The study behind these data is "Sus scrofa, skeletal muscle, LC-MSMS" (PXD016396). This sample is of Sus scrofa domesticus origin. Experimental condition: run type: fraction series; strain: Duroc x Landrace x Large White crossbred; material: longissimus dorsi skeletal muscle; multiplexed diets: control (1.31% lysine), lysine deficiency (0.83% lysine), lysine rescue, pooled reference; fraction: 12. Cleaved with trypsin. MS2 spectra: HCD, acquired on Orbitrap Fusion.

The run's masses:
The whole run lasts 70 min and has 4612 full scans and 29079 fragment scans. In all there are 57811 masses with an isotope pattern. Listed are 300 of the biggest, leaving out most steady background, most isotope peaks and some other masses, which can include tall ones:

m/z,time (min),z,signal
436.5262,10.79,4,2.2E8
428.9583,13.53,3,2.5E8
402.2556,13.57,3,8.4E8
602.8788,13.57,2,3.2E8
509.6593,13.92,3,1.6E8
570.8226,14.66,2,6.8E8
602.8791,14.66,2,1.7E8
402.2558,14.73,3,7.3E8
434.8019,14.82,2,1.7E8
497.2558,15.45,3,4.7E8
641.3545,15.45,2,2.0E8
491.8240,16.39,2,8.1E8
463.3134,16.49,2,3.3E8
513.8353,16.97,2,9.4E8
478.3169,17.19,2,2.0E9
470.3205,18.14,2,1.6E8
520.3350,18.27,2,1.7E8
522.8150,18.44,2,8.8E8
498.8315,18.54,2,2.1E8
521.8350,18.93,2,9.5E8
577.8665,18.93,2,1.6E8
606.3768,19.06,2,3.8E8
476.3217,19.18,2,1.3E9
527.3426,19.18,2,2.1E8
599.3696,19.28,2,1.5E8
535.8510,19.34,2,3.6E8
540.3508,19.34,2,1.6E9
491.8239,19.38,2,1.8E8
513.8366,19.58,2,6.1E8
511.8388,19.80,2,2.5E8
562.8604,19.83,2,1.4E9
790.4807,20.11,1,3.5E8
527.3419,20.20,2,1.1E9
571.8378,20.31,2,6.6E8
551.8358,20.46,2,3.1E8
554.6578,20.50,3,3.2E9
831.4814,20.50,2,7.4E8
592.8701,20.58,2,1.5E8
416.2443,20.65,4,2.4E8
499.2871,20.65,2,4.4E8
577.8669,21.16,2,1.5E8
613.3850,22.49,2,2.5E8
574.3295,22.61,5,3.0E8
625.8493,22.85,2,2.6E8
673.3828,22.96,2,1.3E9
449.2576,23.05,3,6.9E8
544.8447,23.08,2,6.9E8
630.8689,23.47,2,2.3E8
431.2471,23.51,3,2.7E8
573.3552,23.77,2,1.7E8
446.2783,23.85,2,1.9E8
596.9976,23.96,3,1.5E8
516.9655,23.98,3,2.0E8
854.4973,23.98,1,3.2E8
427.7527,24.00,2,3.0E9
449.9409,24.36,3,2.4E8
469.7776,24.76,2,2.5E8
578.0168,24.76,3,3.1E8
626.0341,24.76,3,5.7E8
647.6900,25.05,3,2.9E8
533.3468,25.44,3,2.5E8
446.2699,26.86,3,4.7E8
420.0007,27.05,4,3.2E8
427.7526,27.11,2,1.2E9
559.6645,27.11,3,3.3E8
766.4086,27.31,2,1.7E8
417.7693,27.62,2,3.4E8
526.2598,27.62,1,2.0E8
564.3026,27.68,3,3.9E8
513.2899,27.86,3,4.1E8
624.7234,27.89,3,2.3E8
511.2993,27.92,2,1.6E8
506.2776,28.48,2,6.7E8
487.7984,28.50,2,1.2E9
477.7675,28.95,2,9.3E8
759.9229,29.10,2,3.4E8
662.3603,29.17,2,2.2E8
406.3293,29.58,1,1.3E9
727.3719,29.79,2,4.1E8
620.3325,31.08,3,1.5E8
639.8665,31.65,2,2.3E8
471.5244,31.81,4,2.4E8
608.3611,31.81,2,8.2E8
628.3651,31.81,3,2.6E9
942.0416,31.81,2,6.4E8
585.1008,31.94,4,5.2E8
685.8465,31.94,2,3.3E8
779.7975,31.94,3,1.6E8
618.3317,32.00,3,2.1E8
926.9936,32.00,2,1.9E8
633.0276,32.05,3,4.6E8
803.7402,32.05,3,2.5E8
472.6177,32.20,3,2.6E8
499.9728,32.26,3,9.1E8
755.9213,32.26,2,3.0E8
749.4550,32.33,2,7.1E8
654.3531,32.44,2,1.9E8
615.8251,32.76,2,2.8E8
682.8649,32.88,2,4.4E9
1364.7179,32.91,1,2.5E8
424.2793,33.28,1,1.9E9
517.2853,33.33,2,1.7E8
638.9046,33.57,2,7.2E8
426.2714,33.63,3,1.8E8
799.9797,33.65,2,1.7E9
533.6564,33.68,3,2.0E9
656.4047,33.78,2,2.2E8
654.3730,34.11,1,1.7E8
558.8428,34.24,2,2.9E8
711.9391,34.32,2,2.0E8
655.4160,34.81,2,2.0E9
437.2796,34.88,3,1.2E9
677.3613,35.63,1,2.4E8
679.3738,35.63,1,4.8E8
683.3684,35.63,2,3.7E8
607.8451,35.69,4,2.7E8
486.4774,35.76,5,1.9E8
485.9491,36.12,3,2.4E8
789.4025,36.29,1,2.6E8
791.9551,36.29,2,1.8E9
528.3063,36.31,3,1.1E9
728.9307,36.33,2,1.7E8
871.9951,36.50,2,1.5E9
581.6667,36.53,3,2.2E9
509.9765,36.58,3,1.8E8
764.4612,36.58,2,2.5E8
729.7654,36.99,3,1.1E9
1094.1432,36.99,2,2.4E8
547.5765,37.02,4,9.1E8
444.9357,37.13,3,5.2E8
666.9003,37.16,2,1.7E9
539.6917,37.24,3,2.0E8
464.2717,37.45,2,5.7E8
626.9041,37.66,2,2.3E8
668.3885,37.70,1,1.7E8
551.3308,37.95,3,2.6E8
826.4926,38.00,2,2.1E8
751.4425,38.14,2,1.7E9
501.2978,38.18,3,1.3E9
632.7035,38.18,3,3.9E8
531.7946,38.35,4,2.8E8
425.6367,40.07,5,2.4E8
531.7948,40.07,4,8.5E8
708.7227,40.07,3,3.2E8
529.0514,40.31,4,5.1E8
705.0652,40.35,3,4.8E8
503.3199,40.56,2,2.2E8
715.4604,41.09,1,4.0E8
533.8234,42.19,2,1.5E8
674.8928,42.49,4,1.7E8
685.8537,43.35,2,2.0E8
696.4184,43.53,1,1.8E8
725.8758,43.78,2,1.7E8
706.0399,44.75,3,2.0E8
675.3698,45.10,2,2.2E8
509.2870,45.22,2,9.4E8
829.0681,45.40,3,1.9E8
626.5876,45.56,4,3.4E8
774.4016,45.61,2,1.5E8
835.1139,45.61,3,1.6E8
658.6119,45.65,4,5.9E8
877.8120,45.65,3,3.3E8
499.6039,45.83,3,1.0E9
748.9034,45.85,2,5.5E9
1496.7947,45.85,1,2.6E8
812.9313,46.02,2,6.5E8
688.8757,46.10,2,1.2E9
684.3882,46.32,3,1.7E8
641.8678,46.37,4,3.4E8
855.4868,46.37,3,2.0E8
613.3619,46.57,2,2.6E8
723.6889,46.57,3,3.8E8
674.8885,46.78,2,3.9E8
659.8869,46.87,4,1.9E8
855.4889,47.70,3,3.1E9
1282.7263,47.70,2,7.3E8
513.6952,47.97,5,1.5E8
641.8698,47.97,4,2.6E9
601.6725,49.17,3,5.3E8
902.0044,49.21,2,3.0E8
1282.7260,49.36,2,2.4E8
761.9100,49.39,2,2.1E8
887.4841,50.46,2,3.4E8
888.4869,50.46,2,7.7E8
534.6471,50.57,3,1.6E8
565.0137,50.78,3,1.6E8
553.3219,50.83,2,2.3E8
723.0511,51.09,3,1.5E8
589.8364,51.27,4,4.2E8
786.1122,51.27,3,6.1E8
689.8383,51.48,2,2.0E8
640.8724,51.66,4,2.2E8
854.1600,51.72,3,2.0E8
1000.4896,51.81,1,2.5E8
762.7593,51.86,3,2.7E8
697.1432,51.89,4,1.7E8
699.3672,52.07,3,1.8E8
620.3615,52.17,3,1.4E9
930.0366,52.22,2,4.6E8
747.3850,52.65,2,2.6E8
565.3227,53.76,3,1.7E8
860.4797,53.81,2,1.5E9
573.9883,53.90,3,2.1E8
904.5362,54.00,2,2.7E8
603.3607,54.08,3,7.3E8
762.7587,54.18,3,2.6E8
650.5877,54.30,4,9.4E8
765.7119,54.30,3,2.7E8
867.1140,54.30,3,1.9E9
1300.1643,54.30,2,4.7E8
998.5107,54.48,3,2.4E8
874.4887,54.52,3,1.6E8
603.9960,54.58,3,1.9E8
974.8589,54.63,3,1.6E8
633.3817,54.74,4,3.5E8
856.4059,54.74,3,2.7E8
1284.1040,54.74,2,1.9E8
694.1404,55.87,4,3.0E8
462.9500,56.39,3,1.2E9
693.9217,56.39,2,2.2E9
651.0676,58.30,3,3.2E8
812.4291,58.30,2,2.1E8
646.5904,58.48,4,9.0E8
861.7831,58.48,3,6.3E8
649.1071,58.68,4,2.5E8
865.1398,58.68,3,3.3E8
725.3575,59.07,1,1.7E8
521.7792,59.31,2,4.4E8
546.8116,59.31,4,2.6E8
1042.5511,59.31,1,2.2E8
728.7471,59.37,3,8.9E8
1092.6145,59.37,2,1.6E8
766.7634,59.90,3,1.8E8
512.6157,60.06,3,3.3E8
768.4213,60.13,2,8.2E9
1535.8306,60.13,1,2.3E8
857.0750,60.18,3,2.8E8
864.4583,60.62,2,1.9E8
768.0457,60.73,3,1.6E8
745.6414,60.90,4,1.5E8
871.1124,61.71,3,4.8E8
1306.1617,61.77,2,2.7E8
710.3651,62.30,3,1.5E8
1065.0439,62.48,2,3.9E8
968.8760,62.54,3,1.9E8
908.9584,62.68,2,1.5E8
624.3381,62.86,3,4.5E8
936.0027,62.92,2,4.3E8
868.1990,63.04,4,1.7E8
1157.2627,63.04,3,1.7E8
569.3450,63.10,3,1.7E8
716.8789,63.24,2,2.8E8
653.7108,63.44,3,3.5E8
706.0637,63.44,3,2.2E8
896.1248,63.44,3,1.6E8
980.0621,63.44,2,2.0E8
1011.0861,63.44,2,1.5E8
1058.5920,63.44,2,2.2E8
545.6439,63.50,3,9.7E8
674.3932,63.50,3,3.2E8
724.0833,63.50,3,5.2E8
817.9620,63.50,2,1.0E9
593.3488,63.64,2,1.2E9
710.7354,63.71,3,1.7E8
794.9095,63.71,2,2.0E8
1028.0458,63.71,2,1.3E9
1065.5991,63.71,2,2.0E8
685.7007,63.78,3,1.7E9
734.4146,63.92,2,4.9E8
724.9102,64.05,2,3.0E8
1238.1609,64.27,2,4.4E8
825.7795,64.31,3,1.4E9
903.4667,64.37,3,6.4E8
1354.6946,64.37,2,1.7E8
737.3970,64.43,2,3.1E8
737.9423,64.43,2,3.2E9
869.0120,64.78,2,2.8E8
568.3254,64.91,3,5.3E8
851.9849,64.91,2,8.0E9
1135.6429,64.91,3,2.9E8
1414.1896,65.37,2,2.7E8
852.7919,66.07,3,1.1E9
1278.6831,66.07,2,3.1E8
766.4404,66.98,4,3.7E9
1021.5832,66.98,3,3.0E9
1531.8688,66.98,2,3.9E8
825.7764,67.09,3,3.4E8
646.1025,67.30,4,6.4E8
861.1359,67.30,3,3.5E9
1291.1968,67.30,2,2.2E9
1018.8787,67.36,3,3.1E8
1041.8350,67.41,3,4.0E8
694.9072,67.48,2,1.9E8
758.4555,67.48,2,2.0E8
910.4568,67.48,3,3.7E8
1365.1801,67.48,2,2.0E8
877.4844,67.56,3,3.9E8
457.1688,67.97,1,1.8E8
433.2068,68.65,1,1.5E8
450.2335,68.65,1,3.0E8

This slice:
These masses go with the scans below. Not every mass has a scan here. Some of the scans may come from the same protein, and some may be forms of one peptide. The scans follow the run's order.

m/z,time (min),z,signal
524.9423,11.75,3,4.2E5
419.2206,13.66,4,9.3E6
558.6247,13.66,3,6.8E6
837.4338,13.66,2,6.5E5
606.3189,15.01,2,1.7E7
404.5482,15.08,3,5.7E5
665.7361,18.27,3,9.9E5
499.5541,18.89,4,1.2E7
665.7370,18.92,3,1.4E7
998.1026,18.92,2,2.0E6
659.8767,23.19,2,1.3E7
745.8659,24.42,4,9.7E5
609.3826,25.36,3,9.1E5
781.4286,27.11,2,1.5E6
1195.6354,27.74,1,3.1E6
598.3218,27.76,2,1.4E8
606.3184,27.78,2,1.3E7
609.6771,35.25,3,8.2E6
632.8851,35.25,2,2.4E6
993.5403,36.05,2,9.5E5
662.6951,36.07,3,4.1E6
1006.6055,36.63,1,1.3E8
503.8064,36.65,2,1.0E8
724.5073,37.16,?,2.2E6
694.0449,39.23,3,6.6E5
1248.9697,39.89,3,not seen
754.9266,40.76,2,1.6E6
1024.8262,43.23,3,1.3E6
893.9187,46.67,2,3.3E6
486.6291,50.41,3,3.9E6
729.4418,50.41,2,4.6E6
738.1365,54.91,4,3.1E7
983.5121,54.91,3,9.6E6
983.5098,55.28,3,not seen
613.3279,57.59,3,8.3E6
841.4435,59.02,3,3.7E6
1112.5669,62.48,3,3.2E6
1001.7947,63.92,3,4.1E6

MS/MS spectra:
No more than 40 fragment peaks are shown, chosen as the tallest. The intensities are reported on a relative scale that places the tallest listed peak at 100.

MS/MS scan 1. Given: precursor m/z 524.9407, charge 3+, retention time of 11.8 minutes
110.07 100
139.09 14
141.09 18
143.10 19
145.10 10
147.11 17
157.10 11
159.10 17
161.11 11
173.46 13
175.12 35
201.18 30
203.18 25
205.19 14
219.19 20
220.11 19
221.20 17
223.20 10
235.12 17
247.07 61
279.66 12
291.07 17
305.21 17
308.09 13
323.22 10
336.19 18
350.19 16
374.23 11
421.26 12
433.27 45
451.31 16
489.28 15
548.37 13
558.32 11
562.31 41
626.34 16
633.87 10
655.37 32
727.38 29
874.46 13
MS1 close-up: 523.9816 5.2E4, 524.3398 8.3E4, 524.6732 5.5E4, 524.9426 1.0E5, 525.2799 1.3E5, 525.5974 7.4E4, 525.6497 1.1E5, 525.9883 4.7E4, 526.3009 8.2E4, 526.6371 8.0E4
Fragment matches:
- 175.12: y1 +R
- 489.28: y4 +NTV
- 626.34: y5 +H
- 727.38: y6 +T
- 874.46: y7 +F
- 433.27: b1 +[iTRAQ8plex]-Q
- 562.31: b2 +E
- 350.19: b3++ +H
- 110.07: imm(H)
Proposed peptide: [iTRAQ8plex]-QEHFTHNTVR (confidence 0.99)

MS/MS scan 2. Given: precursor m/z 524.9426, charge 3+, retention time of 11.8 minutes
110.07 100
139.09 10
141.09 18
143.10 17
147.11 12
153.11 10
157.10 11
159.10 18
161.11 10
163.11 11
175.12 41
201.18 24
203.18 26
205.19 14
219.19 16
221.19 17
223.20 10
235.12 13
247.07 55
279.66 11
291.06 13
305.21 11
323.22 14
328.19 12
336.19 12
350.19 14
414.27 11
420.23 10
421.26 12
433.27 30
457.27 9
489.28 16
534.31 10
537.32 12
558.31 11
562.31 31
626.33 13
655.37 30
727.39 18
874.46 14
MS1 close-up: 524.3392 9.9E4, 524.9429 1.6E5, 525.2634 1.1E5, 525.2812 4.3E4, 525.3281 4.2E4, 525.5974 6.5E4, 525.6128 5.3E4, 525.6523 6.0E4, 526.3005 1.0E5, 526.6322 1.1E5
Same precursor as scan 1 and at about the same time. The peaks in common include scan 1's b1, b2, b3++, y1, y4, y5, y6 and y7.
Fragment matches:
- 175.12: y1 +R
- 489.28: y4 +NTV
- 626.33: y5 +H
- 727.39: y6 +T
- 874.46: y7 +F
- 433.27: b1 +[iTRAQ8plex]-Q
- 562.31: b2 +E
- 350.19: b3++ +H
- 534.31: a2
- 110.07: imm(H)
Proposed peptide: [iTRAQ8plex]-QEHFTHNTVR (confidence 0.99)

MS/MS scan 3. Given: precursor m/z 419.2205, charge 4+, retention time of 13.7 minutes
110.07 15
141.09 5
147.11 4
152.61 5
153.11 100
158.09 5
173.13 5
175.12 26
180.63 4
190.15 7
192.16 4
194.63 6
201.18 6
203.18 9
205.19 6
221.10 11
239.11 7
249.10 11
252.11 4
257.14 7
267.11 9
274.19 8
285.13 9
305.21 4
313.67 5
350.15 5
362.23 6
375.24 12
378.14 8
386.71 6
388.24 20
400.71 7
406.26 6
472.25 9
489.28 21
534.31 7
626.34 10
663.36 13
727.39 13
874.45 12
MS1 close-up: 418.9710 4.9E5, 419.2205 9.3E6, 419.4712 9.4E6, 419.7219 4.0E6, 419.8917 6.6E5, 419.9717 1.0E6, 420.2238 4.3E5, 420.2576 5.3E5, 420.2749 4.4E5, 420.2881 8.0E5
Relative to scan 2, the neutral mass is about 101.05 Da heavier. The peaks in common include that scan's y1, y4, y5, y6 and y7. Shifted by that mass, divided by the ion's charge: that scan's b1 to 534.31 (b2 here), b2 to 663.36 (b3 here), b3++ to 400.71 (b4++ here).
Fragment matches:
- 175.12: y1 +R
- 274.19: y2 +V
- 375.24: y3 +T
- 489.28: y4 +N
- 626.34: y5 +H
- 313.67: y5++
- 727.39: y6 +T
- 874.45: y7 +F
- 406.26: b1 +[iTRAQ8plex]-T
- 534.31: b2 +Q
- 663.36: b3 +E
- 400.71: b4++ +H
- 158.09: y1-NH3
- 472.25: y4-NH3
- 110.07: imm(H)
Proposed peptide: [iTRAQ8plex]-TQEHFTHNTVR (confidence 0.99)

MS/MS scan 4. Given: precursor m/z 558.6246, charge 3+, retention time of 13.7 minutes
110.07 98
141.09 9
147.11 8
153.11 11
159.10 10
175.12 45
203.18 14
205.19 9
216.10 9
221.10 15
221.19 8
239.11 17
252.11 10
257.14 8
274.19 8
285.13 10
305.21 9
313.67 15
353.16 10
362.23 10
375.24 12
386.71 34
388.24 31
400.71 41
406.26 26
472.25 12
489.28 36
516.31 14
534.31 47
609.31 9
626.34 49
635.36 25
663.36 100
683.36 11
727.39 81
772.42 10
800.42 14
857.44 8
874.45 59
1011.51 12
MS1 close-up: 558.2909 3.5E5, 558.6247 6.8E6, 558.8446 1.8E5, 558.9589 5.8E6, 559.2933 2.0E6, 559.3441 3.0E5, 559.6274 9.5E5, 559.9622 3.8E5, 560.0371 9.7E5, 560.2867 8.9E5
Same neutral mass as scan 3, in a different charge state and at about the same time. The peaks in common include scan 3's y1, y2, y3, y4, y5, y5++, y6 and y7.
Fragment matches:
- 175.12: y1 +R
- 274.19: y2 +V
- 375.24: y3 +T
- 489.28: y4 +N
- 626.34: y5 +H
- 313.67: y5++
- 727.39: y6 +T
- 874.45: y7 +F
- 1011.51: y8 +H
- 534.31: b2 +[iTRAQ8plex]-TQ
- 663.36: b3 +E
- 800.42: b4 +H
- 400.71: b4++
- 472.25: y4-NH3
- 609.31: y5-NH3
- 857.44: y7-NH3
- 516.31: b2-H2O
- 635.36: a3
- 216.10: internal NT
- 221.10: internal TH-H2O
- 239.11: internal TH
- 252.11: internal HN
- 285.13: internal HF
- 353.16: internal THN
- 110.07: imm(H)
Proposed peptide: [iTRAQ8plex]-TQEHFTHNTVR (confidence 0.99)

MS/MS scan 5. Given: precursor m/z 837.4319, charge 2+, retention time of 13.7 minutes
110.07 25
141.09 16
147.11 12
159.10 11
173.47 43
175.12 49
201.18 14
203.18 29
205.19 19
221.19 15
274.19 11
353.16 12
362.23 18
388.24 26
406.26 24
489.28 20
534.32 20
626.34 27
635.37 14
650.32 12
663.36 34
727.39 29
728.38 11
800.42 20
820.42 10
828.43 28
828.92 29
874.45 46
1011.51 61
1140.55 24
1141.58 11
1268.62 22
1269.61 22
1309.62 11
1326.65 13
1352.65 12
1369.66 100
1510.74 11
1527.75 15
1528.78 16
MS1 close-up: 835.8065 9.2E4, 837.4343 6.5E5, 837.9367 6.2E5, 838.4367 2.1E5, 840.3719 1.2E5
The same neutral mass as scan 4, at another charge and at about the same time. Shared peaks include that scan's b4, y1, y2, y4, y5, y6, y7 and y8.
Fragment matches:
- 175.12: y1 +R
- 274.19: y2 +V
- 489.28: y4 +NT
- 626.34: y5 +H
- 727.39: y6 +T
- 874.45: y7 +F
- 1011.51: y8 +H
- 1140.55: y9 +E
- 1268.62: y10 +Q
- 406.26: b1 +[iTRAQ8plex]-T
- 534.32: b2 +Q
- 663.36: b3 +E
- 800.42: b4 +H
- 650.32: b8++
- 635.37: a3
- 828.43: precursor-H2O++
- 828.92: precursor-NH3++
- 353.16: internal THN
- 110.07: imm(H)
- 1269.61: y10 isotope
Proposed peptide: [iTRAQ8plex]-TQEHFTHNTVR (confidence 0.99)

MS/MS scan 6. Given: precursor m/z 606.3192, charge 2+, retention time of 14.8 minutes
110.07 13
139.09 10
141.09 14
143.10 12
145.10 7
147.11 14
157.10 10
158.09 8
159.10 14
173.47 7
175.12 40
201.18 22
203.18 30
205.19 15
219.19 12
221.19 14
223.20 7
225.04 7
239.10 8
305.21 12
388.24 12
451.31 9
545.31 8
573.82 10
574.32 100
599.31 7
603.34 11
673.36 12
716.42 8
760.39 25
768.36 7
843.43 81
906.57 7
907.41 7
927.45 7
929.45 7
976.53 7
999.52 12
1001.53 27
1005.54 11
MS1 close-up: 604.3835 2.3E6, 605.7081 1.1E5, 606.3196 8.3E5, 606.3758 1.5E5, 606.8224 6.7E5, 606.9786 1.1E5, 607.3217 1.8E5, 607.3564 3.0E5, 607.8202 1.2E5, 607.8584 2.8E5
Fragment matches:
- 175.12: y1 +R
- 545.31: y4 +LQE
- 673.36: y5 +Q
- 760.39: y6 +S
- 158.09: y1-NH3
- 603.34: b3-CH4SO
- 716.42: b4-CH4SO
- 574.32: precursor-CH4SO++
Proposed peptide: [iTRAQ8plex]-M[Oxidation]SQLQER (confidence 0.90)

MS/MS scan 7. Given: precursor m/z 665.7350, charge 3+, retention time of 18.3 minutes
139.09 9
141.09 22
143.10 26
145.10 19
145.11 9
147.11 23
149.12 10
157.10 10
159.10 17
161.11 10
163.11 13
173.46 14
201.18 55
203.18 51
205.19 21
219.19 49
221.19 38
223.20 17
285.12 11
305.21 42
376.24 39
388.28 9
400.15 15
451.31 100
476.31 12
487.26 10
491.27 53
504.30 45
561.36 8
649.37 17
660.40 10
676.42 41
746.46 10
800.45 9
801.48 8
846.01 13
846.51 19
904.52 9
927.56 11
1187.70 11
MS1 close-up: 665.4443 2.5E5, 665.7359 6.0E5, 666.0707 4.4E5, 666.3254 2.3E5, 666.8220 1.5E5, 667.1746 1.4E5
Fragment matches:
- 451.31: y1 +K[iTRAQ8plex]
- 676.42: y3 +PQ
- 746.46: y8++
- 376.24: b1 +[iTRAQ8plex]-A
- 504.30: b2 +Q
- 800.45: b5 +PAQ
- 660.40: b7++ +SK[iTRAQ8plex]
- 561.36: y2-H2O
- 801.48: y9-H2O++
- 476.31: a2
- 305.21: intact tag
Proposed peptide: [iTRAQ8plex]-AQPAQSK[iTRAQ8plex]PQK[iTRAQ8plex] (confidence 0.98)

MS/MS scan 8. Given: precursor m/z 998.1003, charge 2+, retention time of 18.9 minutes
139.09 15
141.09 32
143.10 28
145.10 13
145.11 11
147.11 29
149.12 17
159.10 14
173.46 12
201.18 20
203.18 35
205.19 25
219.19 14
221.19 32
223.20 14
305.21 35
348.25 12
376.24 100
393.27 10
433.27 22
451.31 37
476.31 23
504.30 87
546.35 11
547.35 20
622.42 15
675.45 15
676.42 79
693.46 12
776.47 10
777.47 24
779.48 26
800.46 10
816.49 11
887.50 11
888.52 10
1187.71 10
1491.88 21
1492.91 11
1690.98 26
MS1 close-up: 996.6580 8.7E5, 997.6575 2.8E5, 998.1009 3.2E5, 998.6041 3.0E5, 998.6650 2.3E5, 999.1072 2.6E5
Same neutral mass as scan 7, in a different charge state. Shared peaks include scan 7's b1, b2, b5, y1 and y3.
Fragment matches:
- 451.31: y1 +K[iTRAQ8plex]
- 676.42: y3 +PQ
- 1491.88: y8
- 376.24: b1 +[iTRAQ8plex]-A
- 504.30: b2 +Q
- 800.46: b5 +PAQ
- 887.50: b6 +S
- 348.25: a1
- 476.31: a2
- 816.49: internal PAQSK[iTRAQ8plex]
Proposed peptide: [iTRAQ8plex]-AQPAQSK[iTRAQ8plex]PQK[iTRAQ8plex] (confidence 0.99)

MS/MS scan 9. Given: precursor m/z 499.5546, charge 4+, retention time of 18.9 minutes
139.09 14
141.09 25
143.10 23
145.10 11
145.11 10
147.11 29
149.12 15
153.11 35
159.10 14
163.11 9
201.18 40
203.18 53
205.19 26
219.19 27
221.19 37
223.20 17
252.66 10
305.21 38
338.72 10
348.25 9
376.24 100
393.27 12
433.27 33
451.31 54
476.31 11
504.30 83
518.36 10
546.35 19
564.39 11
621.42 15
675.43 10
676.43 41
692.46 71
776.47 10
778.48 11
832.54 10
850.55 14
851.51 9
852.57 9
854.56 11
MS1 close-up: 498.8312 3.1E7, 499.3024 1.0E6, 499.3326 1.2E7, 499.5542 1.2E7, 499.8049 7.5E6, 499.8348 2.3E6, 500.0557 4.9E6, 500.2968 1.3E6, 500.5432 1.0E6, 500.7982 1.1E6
Same neutral mass as scan 8, in a different charge state and at about the same time. Recurring here: scan 8's b1, b2, y1 and y3.
Fragment matches:
- 451.31: y1 +K[iTRAQ8plex]
- 676.43: y3 +PQ
- 338.72: y3++
- 376.24: b1 +[iTRAQ8plex]-A
- 504.30: b2 +Q
- 546.35: y4-NH3++
- 348.25: a1
- 476.31: a2
- 305.21: intact tag
Proposed peptide: [iTRAQ8plex]-AQPAQSK[iTRAQ8plex]PQK[iTRAQ8plex] (confidence 0.90)

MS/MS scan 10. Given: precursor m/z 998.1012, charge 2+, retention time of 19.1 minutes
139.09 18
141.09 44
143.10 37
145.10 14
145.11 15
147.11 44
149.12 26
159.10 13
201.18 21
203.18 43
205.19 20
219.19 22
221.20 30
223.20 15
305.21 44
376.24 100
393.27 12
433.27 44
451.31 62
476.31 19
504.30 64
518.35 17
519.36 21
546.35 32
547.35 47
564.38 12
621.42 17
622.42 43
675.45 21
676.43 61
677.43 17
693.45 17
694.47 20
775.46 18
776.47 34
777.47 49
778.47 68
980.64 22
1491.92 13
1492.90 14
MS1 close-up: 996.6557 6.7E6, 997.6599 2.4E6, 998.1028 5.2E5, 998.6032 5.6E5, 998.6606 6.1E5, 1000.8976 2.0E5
The same neutral mass as scan 9, in a different charge state and at about the same time. Shared peaks include that scan's b1, b2, y1 and y3.
Fragment matches:
- 451.31: y1 +K[iTRAQ8plex]
- 676.43: y3 +PQ
- 1491.92: y8
- 376.24: b1 +[iTRAQ8plex]-A
- 504.30: b2 +Q
- 476.31: a2
- 305.21: intact tag
Proposed peptide: [iTRAQ8plex]-AQPAQSK[iTRAQ8plex]PQK[iTRAQ8plex] (confidence 0.90)

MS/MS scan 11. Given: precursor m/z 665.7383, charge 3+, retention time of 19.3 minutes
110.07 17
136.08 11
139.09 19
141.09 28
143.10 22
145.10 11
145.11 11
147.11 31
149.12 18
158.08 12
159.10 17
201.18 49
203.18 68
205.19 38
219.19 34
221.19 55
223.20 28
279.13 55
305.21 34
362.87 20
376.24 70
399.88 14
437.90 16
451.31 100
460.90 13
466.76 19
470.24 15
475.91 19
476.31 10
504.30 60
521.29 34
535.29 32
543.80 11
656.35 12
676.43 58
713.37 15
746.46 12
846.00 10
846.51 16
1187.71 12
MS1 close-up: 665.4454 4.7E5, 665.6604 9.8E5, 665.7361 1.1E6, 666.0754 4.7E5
Same neutral mass as scan 9, at another charge and at about the same time. The peaks in common include that scan's b1, b2, y1 and y3.
Fragment matches:
- 451.31: y1 +K[iTRAQ8plex]
- 676.43: y3 +PQ
- 746.46: y8++
- 376.24: b1 +[iTRAQ8plex]-A
- 504.30: b2 +Q
- 476.31: a2
- 305.21: intact tag
Proposed peptide: [iTRAQ8plex]-AQPAQSK[iTRAQ8plex]PQK[iTRAQ8plex] (confidence 0.90)

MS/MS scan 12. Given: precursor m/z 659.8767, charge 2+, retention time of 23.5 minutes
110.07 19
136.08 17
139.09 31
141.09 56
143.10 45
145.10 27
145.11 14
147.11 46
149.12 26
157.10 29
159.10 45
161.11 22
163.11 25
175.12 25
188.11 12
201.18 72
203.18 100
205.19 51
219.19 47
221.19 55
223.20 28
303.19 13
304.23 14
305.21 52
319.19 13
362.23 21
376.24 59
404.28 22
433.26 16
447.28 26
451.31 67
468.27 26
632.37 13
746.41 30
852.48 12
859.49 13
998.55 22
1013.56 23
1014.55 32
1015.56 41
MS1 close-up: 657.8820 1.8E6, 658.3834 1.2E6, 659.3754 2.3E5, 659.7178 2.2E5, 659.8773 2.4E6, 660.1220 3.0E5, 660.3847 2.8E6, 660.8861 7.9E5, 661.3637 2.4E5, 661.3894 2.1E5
Fragment matches: none made
Proposed peptide: no confident match

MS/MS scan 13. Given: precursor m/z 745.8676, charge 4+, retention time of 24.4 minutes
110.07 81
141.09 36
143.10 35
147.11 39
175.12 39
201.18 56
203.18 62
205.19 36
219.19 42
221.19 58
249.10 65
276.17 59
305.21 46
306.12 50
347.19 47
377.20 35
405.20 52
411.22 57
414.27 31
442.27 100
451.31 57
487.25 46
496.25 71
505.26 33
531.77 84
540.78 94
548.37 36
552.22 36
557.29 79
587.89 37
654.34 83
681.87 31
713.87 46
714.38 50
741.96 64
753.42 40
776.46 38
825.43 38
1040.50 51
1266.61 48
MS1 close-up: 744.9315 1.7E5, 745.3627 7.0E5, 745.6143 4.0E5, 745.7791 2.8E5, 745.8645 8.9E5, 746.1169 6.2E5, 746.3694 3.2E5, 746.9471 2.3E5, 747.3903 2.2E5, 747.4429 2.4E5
Fragment matches:
- 175.12: y1 +R
- 276.17: y2 +T
- 442.27: b1 +[iTRAQ8plex]-H
- 347.19: b3++ +HN
- 411.22: b4++ +Q
- 505.26: b6++ +ST
- 540.78: b7++ +A
- 654.34: b9++ +IN
- 1040.50: y9-CH4SO
- 1266.61: y11-CH4SO
- 496.25: b6-H2O++
- 531.77: b7-H2O++
- 414.27: a1
- 110.07: imm(H)
Proposed peptide: [iTRAQ8plex]-HHNQSTAINLNNPESQSM[Oxidation]HLETR with an M+2 precursor (confidence 0.60) / [iTRAQ8plex]-HHNQSTAINLNNP[Oxidation]ESQSMHLETR with an M+2 precursor (confidence 0.15) / [iTRAQ8plex]-HHNQSTAINLN[Deamidated]NPESQSM[Oxidation]HLETR with an M+1 precursor (confidence 0.10)

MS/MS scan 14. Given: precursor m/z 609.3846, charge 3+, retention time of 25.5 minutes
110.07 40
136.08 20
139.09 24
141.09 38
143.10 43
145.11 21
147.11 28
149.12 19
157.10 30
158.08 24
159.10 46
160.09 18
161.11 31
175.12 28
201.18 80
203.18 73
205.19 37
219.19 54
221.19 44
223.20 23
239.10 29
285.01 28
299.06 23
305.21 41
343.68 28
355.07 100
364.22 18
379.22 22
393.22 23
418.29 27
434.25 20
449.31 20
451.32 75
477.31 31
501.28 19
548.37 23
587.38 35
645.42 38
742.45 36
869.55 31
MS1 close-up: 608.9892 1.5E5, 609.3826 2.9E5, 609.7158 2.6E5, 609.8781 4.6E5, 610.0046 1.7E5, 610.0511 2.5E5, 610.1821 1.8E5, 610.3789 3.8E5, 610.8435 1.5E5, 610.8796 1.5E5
Fragment matches:
- 451.32: y1 +K[iTRAQ8plex]
- 548.37: y2 +P
- 645.42: y3 +P
- 434.25: b1 +[iTRAQ8plex]-E
Proposed peptide: [iTRAQ8plex]-ETITK[iTRAQ8plex]PPK[iTRAQ8plex] (confidence 0.90)

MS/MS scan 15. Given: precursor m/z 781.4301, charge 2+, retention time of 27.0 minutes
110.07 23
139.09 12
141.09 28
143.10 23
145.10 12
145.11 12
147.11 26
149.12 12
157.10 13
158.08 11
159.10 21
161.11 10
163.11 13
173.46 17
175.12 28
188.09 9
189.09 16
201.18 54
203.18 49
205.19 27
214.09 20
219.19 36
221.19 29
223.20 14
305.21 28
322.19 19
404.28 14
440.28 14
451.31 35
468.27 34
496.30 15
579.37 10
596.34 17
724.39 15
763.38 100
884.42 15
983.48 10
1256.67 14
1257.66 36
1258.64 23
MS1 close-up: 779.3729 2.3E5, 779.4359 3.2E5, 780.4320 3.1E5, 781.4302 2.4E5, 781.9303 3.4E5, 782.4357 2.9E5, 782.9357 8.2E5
Fragment matches:
- 451.31: y1 +K[iTRAQ8plex]
- 579.37: y2 +Q
- 468.27: b1 +[iTRAQ8plex]-Y
- 596.34: b2 +Q
- 724.39: b3 +Q
- 884.42: b4 +C[Carbamidomethyl]
- 983.48: b5 +V
- 440.28: a1
Proposed peptide: [iTRAQ8plex]-YQQC[Carbamidomethyl]VQK[iTRAQ8plex] (confidence 0.99)

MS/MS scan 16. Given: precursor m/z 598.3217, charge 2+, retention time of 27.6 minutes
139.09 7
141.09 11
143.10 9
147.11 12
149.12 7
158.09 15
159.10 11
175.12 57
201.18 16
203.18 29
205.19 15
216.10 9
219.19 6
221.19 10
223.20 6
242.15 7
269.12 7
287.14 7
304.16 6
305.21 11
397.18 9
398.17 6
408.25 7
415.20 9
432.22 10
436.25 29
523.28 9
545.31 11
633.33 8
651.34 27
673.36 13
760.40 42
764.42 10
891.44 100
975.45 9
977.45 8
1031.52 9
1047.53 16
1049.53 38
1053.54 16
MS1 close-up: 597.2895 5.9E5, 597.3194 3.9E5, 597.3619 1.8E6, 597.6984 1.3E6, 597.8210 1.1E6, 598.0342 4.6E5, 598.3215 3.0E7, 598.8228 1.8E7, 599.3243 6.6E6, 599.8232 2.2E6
Relative to scan 6, the neutral mass is about 16.00 Da lighter. The peaks in common include that scan's y1, y4, y5 and y6.
Fragment matches:
- 175.12: y1 +R
- 304.16: y2 +E
- 432.22: y3 +Q
- 545.31: y4 +L
- 673.36: y5 +Q
- 760.40: y6 +S
- 436.25: b1 +[iTRAQ8plex]-M
- 523.28: b2 +S
- 651.34: b3 +Q
- 764.42: b4 +L
- 158.09: y1-NH3
- 287.14: y2-NH3
- 415.20: y3-NH3
- 633.33: b3-H2O
- 408.25: a1
- 216.10: internal SQ
- 242.15: internal QL
Proposed peptide: [iTRAQ8plex]-MSQLQER (confidence 0.99)

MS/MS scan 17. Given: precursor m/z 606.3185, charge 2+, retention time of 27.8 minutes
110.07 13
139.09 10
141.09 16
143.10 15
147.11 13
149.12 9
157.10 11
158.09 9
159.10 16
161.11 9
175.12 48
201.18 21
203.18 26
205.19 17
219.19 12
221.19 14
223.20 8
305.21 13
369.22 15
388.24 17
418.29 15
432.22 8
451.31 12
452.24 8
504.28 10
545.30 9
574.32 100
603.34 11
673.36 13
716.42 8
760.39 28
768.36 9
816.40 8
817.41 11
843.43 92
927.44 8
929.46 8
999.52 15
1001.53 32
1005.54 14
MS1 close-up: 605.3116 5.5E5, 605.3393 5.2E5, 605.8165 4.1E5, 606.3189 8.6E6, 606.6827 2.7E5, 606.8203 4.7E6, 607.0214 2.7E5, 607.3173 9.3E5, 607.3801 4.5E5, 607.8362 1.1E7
Same precursor as scan 6, but 13 min later. Recurring here: that scan's y1, y4, y5 and y6.
Fragment matches:
- 175.12: y1 +R
- 432.22: y3 +QE
- 545.30: y4 +L
- 673.36: y5 +Q
- 760.39: y6 +S
- 158.09: y1-NH3
- 603.34: b3-CH4SO
- 716.42: b4-CH4SO
- 574.32: precursor-CH4SO++
Proposed peptide: [iTRAQ8plex]-M[Oxidation]SQLQER (confidence 0.99)

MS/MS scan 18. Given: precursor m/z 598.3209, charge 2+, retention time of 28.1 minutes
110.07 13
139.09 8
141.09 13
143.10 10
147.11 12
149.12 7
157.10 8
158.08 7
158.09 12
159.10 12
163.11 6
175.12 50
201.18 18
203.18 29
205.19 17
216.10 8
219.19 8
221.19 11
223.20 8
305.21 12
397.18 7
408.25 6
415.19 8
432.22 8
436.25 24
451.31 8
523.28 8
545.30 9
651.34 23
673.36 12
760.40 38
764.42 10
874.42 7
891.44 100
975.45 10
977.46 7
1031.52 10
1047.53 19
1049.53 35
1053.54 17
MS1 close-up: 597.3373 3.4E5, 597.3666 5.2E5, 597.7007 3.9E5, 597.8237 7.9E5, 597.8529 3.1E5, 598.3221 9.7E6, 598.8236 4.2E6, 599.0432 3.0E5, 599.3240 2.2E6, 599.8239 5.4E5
Same precursor as scan 16 and at about the same time. The peaks in common include scan 16's b2, b3, b4, y1, y3, y4, y5 and y6.
Fragment matches:
- 175.12: y1 +R
- 432.22: y3 +QE
- 545.30: y4 +L
- 673.36: y5 +Q
- 760.40: y6 +S
- 436.25: b1 +[iTRAQ8plex]-M
- 523.28: b2 +S
- 651.34: b3 +Q
- 764.42: b4 +L
- 158.09: y1-NH3
- 415.19: y3-NH3
- 408.25: a1
Proposed peptide: [iTRAQ8plex]-MSQLQER (confidence 0.98)

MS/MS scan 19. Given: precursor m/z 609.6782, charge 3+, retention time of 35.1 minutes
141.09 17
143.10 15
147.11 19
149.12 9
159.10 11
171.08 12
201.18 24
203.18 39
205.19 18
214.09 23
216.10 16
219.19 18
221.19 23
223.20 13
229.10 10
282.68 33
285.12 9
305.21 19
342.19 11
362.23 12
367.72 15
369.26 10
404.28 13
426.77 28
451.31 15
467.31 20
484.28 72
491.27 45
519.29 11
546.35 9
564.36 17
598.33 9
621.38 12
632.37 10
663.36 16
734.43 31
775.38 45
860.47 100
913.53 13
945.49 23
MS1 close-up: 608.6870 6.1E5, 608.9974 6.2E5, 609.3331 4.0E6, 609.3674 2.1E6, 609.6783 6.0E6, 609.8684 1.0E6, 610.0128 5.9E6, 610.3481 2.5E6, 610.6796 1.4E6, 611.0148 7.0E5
Fragment matches:
- 519.29: y5
- 632.37: y6 +L
- 860.47: y8 +PM
- 369.26: b1++ +[iTRAQ8plex]-K[iTRAQ8plex]
- 426.77: b2++ +D
- 484.28: b3++ +D
- 598.33: b5++ +PM
- 305.21: intact tag
Proposed peptide: [iTRAQ8plex]-K[iTRAQ8plex]DDPMLLSSGR (confidence 0.99)

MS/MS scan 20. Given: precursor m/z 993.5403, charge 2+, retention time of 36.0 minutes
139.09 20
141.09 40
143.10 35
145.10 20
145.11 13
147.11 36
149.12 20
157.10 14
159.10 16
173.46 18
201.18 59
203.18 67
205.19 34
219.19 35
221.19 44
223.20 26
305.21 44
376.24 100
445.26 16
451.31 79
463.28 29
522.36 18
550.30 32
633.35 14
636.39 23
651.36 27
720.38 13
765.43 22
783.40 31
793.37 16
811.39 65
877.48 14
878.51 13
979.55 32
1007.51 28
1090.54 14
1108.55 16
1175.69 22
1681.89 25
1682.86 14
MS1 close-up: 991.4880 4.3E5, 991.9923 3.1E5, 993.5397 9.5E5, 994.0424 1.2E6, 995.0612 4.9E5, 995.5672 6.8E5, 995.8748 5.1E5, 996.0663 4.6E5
Fragment matches:
- 451.31: y1 +K[iTRAQ8plex]
- 522.36: y2 +A
- 636.39: y3 +N
- 765.43: y4 +E
- 878.51: y5 +L
- 979.55: y6 +T
- 1175.69: y8 +PV
- 376.24: b1 +[iTRAQ8plex]-A
- 463.28: b2 +S
- 550.30: b3 +S
- 651.36: b4 +T
- 811.39: b5 +C[Carbamidomethyl]
- 1007.51: b7 +PV
- 1108.55: b8 +T
- 445.26: b2-H2O
- 633.35: b4-H2O
- 793.37: b5-H2O
- 1090.54: b8-H2O
- 783.40: a5
Proposed peptide: [iTRAQ8plex]-ASSTC[Carbamidomethyl]PVTLENAK[iTRAQ8plex] (confidence 0.99)

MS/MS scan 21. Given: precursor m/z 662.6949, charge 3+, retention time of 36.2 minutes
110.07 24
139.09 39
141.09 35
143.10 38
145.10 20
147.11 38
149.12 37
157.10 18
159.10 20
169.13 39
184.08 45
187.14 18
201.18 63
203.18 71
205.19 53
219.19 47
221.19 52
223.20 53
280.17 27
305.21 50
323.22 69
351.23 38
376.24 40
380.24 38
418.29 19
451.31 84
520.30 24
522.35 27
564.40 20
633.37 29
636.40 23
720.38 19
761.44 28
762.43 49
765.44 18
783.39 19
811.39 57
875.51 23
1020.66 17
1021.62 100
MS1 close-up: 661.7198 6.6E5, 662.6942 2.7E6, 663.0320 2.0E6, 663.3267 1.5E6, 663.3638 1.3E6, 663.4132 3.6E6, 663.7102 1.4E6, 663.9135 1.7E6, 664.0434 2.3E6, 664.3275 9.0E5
Same neutral mass as scan 20, at another charge and at about the same time. The peaks in common include that scan's b1, b5, y1, y2, y3 and y4.
Fragment matches:
- 451.31: y1 +K[iTRAQ8plex]
- 522.35: y2 +A
- 636.40: y3 +N
- 765.44: y4 +E
- 376.24: b1 +[iTRAQ8plex]-A
- 811.39: b5
- 783.39: a5
Proposed peptide: [iTRAQ8plex]-ASSTC[Carbamidomethyl]PVTLENAK[iTRAQ8plex] (confidence 0.99)

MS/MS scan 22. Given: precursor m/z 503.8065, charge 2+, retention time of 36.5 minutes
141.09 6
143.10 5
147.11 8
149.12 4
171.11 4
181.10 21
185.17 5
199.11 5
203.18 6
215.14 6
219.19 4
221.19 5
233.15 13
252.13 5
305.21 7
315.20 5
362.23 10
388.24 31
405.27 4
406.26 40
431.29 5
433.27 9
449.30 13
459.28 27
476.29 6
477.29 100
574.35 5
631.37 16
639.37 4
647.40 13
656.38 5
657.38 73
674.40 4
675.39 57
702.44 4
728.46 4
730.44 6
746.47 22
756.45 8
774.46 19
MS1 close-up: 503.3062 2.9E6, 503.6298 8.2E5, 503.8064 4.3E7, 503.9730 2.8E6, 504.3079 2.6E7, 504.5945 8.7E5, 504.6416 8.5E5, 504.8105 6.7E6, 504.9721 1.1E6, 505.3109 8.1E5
Fragment matches:
- 233.15: y2 +IT
- 433.27: y4 +TV
- 406.26: b1 +[iTRAQ8plex]-T
- 477.29: b2 +A
- 574.35: b3 +P
- 675.39: b4 +T
- 774.46: b5 +V
- 215.14: y2-H2O
- 459.28: b2-H2O
- 657.38: b4-H2O
- 756.45: b5-H2O
- 449.30: a2
- 647.40: a4
- 746.47: a5
- 171.11: internal PT-CO
- 181.10: internal PT-H2O
- 199.11: internal PT
Proposed peptide: [iTRAQ8plex]-TAPTVIT (confidence 0.95)

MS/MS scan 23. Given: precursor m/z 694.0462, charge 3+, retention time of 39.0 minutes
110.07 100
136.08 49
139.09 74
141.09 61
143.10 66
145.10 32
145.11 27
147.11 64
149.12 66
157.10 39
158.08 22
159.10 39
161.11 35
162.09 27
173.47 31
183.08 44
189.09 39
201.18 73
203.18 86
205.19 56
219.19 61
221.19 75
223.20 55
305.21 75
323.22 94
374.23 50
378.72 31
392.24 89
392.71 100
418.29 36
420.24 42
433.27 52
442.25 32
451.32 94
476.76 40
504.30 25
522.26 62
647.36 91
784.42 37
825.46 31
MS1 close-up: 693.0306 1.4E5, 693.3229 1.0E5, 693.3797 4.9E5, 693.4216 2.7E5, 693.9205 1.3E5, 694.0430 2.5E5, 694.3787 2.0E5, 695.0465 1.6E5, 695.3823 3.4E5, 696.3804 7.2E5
Fragment matches:
- 451.32: y1 +K[iTRAQ8plex]
- 825.46: y5
- 420.24: b1 +[iTRAQ8plex]-D
- 647.36: b3 +LN
- 784.42: b4 +H
- 392.71: b4++
- 442.25: b5++ +V
- 522.26: b6++ +C[Carbamidomethyl]
- 392.24: a1
- 110.07: imm(H)
Proposed peptide: [iTRAQ8plex]-DLNHVC[Carbamidomethyl]VISETGK[iTRAQ8plex] (confidence 0.99)

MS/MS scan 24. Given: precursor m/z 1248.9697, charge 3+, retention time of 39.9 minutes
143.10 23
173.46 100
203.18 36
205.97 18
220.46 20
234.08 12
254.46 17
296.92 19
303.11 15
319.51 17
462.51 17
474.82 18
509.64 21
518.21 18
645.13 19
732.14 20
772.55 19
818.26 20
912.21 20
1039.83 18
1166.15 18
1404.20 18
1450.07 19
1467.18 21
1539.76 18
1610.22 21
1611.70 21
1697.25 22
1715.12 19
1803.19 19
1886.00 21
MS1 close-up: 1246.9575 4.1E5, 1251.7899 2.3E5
Fragment matches: none made
Proposed peptide: unassigned

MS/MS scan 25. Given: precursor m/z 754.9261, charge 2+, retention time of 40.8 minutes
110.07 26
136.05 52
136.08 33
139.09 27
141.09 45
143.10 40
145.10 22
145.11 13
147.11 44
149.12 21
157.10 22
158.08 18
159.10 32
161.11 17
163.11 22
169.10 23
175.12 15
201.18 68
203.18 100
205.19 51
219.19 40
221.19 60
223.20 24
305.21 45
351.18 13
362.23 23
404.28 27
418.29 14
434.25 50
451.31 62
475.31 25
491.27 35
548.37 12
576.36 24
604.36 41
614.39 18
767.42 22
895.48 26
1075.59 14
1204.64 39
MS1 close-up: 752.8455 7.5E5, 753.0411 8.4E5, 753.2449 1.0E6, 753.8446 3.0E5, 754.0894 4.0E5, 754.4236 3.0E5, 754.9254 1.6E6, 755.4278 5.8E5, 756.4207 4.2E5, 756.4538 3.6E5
Fragment matches:
- 451.31: y1 +K[iTRAQ8plex]
- 614.39: y2 +Y
- 1075.59: y6
- 434.25: b1 +[iTRAQ8plex]-E
- 491.27: b2 +G
- 604.36: b3 +L
- 767.42: b4 +Y
- 895.48: b5 +Q
- 576.36: a3
- 136.08: imm(Y)
- 305.21: intact tag
Proposed peptide: [iTRAQ8plex]-EGLYQYK[iTRAQ8plex] (confidence 0.98)

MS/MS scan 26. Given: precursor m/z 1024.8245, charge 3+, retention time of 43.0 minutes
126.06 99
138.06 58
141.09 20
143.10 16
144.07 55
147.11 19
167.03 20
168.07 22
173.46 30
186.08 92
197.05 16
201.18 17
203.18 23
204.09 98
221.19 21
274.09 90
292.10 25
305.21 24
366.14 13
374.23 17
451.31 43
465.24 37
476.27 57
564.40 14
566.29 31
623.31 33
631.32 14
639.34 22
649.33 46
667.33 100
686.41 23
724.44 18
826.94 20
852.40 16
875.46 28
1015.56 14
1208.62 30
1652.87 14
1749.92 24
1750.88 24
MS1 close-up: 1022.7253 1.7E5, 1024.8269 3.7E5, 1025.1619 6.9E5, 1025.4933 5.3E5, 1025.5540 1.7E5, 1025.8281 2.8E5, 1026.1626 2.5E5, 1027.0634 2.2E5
Fragment matches:
- 451.31: y1 +K[iTRAQ8plex]
- 564.40: y2 +L
- 724.44: y3 +C[Carbamidomethyl]
- 1015.56: y5 +YQ
- 1652.87: y12
- 826.94: y12++
- 1749.92: y13 +P
- 875.46: y13++
- 465.24: b1 +[iTRAQ8plex]-C[Carbamidomethyl]
- 566.29: b2 +T
- 667.33: b3 +T
- 649.33: b3-H2O
- 639.34: a3
- 138.06: HexNAc fragment oxonium
- 144.07: HexNAc fragment oxonium
- 168.07: HexNAc-2H2O oxonium
- 186.08: HexNAc-H2O oxonium
- 204.09: HexNAc oxonium
- 274.09: NeuAc-H2O oxonium
- 292.10: NeuAc oxonium
- 366.14: HexHexNAc oxonium
- 1208.62: Y0++
Proposed peptide: [iTRAQ8plex]-C[Carbamidomethyl]TTPPPTSGPTYQC[Carbamidomethyl]LK[iTRAQ8plex] and O-linked sugar of composition HexNAc1Hex1NeuAc1 (+656.228 Da), position not fixed by the fragments (confidence 0.90)

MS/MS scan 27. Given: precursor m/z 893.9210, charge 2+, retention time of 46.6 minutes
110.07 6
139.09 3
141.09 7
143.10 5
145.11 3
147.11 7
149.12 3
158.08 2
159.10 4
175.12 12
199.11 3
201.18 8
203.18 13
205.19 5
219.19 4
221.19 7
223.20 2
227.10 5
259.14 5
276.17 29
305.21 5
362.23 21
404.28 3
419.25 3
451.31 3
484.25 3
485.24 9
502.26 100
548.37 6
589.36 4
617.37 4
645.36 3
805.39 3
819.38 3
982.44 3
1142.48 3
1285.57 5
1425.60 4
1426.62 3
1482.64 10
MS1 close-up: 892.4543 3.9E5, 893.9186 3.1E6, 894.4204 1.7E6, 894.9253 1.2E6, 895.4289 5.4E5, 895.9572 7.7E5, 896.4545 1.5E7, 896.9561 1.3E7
Fragment matches:
- 175.12: y1 +R
- 276.17: y2 +T
- 502.26: y4 +PE
- 819.38: y7 +TTD
- 982.44: y8 +Y
- 1142.48: y9 +C[Carbamidomethyl]
- 1425.60: y11 +PW
- 362.23: b1 +[iTRAQ8plex]-G
- 645.36: b3 +PW
- 805.39: b4 +C[Carbamidomethyl]
- 1285.57: b8
- 259.14: y2-NH3
- 484.25: y4-H2O
- 485.24: y4-NH3
- 617.37: a3
- 199.11: internal PE-CO
- 227.10: internal PE
Proposed peptide: [iTRAQ8plex]-GPWC[Carbamidomethyl]YTTDPETR (confidence 0.99)

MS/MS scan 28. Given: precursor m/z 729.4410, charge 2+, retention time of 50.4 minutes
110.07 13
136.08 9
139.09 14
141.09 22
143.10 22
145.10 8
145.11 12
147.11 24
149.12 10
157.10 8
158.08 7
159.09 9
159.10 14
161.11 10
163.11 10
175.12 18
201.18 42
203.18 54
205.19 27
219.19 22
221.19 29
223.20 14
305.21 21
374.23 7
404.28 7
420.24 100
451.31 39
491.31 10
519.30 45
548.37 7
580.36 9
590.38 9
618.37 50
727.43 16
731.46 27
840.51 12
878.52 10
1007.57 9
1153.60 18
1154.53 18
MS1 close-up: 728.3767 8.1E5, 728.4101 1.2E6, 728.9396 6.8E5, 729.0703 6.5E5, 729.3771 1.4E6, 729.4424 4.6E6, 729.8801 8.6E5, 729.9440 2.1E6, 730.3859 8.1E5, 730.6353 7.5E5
Fragment matches:
- 451.31: y1 +K[iTRAQ8plex]
- 580.36: y2 +E
- 727.43: y3 +F
- 840.51: y4 +L
- 420.24: b1 +[iTRAQ8plex]-D
- 519.30: b2 +V
- 618.37: b3 +V
- 731.46: b4 +L
- 878.52: b5 +F
- 1007.57: b6 +E
- 491.31: a2
- 590.38: a3
Proposed peptide: [iTRAQ8plex]-DVVLFEK[iTRAQ8plex] (confidence 0.99)

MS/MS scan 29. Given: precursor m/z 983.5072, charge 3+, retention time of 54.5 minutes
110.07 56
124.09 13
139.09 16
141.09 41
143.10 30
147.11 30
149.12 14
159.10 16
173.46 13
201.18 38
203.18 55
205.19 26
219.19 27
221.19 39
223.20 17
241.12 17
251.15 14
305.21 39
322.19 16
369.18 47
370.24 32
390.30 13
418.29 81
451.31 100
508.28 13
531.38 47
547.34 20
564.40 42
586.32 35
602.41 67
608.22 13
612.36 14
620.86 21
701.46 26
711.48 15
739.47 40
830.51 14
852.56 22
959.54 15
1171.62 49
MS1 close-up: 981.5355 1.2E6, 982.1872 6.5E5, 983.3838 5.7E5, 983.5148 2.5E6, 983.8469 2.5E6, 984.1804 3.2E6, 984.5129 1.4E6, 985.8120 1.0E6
Fragment matches:
- 451.31: y1 +K[iTRAQ8plex]
- 564.40: y2 +L
- 701.46: y3 +H
- 830.51: y4 +E
- 959.54: y5 +E
- 1171.62: y7 +PD
- 586.32: y7++
- 418.29: b1 +[iTRAQ8plex]-I
- 531.38: b2 +L
- 602.41: b3 +A
- 739.47: b4 +H
- 370.24: b4++
- 852.56: b5 +L
- 620.86: b9++
- 547.34: b8-H2O++
- 390.30: a1
- 711.48: a4
- 251.15: internal HL
- 110.07: imm(H)
Proposed peptide: [iTRAQ8plex]-ILAHLTGTEFM[Oxidation]QDPDEEHLK[iTRAQ8plex] (confidence 0.99)

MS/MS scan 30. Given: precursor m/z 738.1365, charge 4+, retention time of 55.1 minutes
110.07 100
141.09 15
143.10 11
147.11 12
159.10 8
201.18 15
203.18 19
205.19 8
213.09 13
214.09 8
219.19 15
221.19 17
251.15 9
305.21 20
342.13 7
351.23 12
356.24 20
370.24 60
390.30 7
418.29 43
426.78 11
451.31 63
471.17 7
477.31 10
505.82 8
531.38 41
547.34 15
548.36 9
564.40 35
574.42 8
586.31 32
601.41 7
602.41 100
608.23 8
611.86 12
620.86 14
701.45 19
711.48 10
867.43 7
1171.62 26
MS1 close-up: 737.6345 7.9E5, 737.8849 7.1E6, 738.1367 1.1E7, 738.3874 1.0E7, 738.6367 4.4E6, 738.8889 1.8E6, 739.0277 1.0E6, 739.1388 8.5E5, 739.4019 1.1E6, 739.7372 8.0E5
Fragment matches:
- 451.31: y1 +K[iTRAQ8plex]
- 564.40: y2 +L
- 701.45: y3 +H
- 351.23: y3++
- 1171.62: y7
- 586.31: y7++
- 418.29: b1 +[iTRAQ8plex]-I
- 531.38: b2 +L
- 602.41: b3 +A
- 370.24: b4++ +H
- 426.78: b5++ +L
- 477.31: b6++ +T
- 505.82: b7++ +G
- 620.86: b9++ +TE
- 547.34: b8-H2O++
- 611.86: b9-H2O++
- 390.30: a1
- 574.42: a3
- 213.09: internal DP
- 251.15: internal HL
- 608.23: internal PDEEH
- 110.07: imm(H)
Proposed peptide: [iTRAQ8plex]-ILAHLTGTEFM[Oxidation]QDPDEEHLK[iTRAQ8plex] with an M+1 precursor (confidence 0.98)

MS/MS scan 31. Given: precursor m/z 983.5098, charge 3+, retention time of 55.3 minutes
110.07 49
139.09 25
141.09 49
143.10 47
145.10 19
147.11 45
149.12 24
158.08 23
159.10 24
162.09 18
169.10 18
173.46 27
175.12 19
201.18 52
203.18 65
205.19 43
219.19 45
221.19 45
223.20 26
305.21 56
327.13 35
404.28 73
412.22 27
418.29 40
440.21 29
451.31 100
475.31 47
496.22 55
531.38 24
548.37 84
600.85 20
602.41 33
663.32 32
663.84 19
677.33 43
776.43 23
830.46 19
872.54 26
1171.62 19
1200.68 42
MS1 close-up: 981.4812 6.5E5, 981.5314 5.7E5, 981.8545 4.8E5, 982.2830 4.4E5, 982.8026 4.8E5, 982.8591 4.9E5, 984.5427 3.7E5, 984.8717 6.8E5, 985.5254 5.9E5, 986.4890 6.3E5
Same precursor as scan 29. Recurring here: that scan's b1, b2, b3, y1 and y7.
Fragment matches:
- 451.31: y1 +K[iTRAQ8plex]
- 1171.62: y7
- 418.29: b1 +[iTRAQ8plex]-I
- 531.38: b2 +L
- 602.41: b3 +A
- 110.07: imm(H)
Proposed peptide: [iTRAQ8plex]-ILAHLTGTEFM[Oxidation]QDPDEEHLK[iTRAQ8plex] (confidence 0.90)

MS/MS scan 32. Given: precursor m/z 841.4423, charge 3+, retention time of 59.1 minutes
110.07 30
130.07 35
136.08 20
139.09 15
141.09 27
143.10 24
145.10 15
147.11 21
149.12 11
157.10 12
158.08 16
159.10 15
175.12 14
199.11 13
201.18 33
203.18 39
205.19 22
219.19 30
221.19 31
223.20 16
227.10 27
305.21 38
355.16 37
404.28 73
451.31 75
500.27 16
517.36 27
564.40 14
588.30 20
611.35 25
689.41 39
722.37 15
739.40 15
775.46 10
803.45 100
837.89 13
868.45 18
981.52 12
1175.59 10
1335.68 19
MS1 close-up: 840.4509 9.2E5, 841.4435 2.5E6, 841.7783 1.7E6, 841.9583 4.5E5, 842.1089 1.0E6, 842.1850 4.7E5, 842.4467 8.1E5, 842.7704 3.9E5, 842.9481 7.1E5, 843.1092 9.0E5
Fragment matches:
- 451.31: y1 +K[iTRAQ8plex]
- 611.35: y2 +C[Carbamidomethyl]
- 739.40: y3 +Q
- 868.45: y4 +E
- 981.52: y5 +L
- 1335.68: y8 +PEQ
- 404.28: b1 +[iTRAQ8plex]-V
- 517.36: b2 +I
- 689.41: b4 +GD
- 803.45: b5 +N
- 722.37: y3-NH3
- 775.46: a5
- 199.11: internal TP
- 227.10: internal PE
- 355.16: internal PEQ
Proposed peptide: [iTRAQ8plex]-VIGDNPWTPEQLEQC[Carbamidomethyl]K[iTRAQ8plex] (confidence 0.99)

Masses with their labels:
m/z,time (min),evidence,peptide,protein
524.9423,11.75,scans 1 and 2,[iTRAQ8plex]-QEHFTHNTVR,PPP3CA
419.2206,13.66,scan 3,[iTRAQ8plex]-TQEHFTHNTVR,PPP3CA
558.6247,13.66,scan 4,[iTRAQ8plex]-TQEHFTHNTVR,PPP3CA
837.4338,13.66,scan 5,[iTRAQ8plex]-TQEHFTHNTVR,PPP3CA
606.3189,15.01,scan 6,[iTRAQ8plex]-M[Oxidation]SQLQER,Phosphoglucomutase-1 (A0A480K2R3)
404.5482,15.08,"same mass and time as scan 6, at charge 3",[iTRAQ8plex]-M[Oxidation]SQLQER,Phosphoglucomutase-1 (A0A480K2R3)
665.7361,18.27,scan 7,[iTRAQ8plex]-AQPAQSK[iTRAQ8plex]PQK[iTRAQ8plex],PDLIM7
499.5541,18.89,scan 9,[iTRAQ8plex]-AQPAQSK[iTRAQ8plex]PQK[iTRAQ8plex],PDLIM7
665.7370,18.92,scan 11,[iTRAQ8plex]-AQPAQSK[iTRAQ8plex]PQK[iTRAQ8plex],PDLIM7
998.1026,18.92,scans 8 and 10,[iTRAQ8plex]-AQPAQSK[iTRAQ8plex]PQK[iTRAQ8plex],PDLIM7
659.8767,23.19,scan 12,unknown,-
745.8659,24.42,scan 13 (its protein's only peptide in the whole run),[iTRAQ8plex]-HHNQSTAINLNNPESQSM[Oxidation]HLETR with an M+2 precursor (uncertain),"EIF3A, if the peptide is right (rests on one peptide)"
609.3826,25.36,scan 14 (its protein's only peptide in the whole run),[iTRAQ8plex]-ETITK[iTRAQ8plex]PPK[iTRAQ8plex],EFL1 (rests on one peptide)
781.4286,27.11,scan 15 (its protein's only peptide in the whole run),[iTRAQ8plex]-YQQC[Carbamidomethyl]VQK[iTRAQ8plex],TRIAP1 (rests on one peptide)
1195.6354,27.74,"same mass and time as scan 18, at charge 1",[iTRAQ8plex]-MSQLQER,Phosphoglucomutase-1 (A0A480K2R3)
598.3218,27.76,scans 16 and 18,[iTRAQ8plex]-MSQLQER,Phosphoglucomutase-1 (A0A480K2R3)
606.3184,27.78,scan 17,[iTRAQ8plex]-M[Oxidation]SQLQER,Phosphoglucomutase-1 (A0A480K2R3)
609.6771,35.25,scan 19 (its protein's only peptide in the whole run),[iTRAQ8plex]-K[iTRAQ8plex]DDPMLLSSGR,PCMT1 (rests on one peptide)
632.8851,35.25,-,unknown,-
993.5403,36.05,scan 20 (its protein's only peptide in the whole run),[iTRAQ8plex]-ASSTC[Carbamidomethyl]PVTLENAK[iTRAQ8plex],ACADSB (rests on one peptide)
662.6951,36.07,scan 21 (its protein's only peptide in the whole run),[iTRAQ8plex]-ASSTC[Carbamidomethyl]PVTLENAK[iTRAQ8plex],ACADSB (rests on one peptide)
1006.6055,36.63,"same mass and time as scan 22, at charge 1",[iTRAQ8plex]-TAPTVIT,Phosphoglucomutase-1 (A0A480K2R3)
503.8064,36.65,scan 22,[iTRAQ8plex]-TAPTVIT,Phosphoglucomutase-1 (A0A480K2R3)
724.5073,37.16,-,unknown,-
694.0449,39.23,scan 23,[iTRAQ8plex]-DLNHVC[Carbamidomethyl]VISETGK[iTRAQ8plex],HPRT1
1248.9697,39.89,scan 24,unknown,-
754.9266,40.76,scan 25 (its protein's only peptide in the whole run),[iTRAQ8plex]-EGLYQYK[iTRAQ8plex],EIF3A (rests on one peptide)
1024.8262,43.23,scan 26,"[iTRAQ8plex]-C[Carbamidomethyl]TTPPPTSGPTYQC[Carbamidomethyl]LK[iTRAQ8plex], carrying O-linked sugar of composition HexNAc1Hex1NeuAc1 (+656.228 Da) at an undetermined site",PLG
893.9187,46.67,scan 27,[iTRAQ8plex]-GPWC[Carbamidomethyl]YTTDPETR,PLG
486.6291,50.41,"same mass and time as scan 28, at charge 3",[iTRAQ8plex]-DVVLFEK[iTRAQ8plex],PLG
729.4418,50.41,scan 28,[iTRAQ8plex]-DVVLFEK[iTRAQ8plex],PLG
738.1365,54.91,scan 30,[iTRAQ8plex]-ILAHLTGTEFM[Oxidation]QDPDEEHLK[iTRAQ8plex] with an M+1 precursor,PDLIM7
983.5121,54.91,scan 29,[iTRAQ8plex]-ILAHLTGTEFM[Oxidation]QDPDEEHLK[iTRAQ8plex],PDLIM7
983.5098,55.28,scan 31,[iTRAQ8plex]-ILAHLTGTEFM[Oxidation]QDPDEEHLK[iTRAQ8plex],PDLIM7
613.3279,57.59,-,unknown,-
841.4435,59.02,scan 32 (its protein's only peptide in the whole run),[iTRAQ8plex]-VIGDNPWTPEQLEQC[Carbamidomethyl]K[iTRAQ8plex],Proteasome adapter and scaffold protein ECM29 (A0A0B8RVS2) (rests on one peptide)
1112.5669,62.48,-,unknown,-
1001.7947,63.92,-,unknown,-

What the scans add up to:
- Scans 1, 2, 3, 4 and 5: 2 peptides of Serine/threonine-protein phosphatase (PPP3CA, A0A8D0PCZ9). These scans cover residues 276-286 of its 553 residues.
- Scans 6, 16, 17, 18 and 22: 2 peptides of Phosphoglucomutase-1 (A0A480K2R3). These scans cover residues 574-580 and 584-590 of its 590 residues.
- Scans 7, 8, 9, 10, 11, 29, 30 and 31: 2 peptides of PDZ and LIM domain protein 7 (PDLIM7, A0A4X1SDF2). These scans cover residues 141-150 and 226-245 of its 567 residues.
- Scans 26, 27 and 28: 3 peptides of Plasminogen (PLG, P06867). These scans cover residues 90-96, 161-172 and 262-277 of its 809 residues.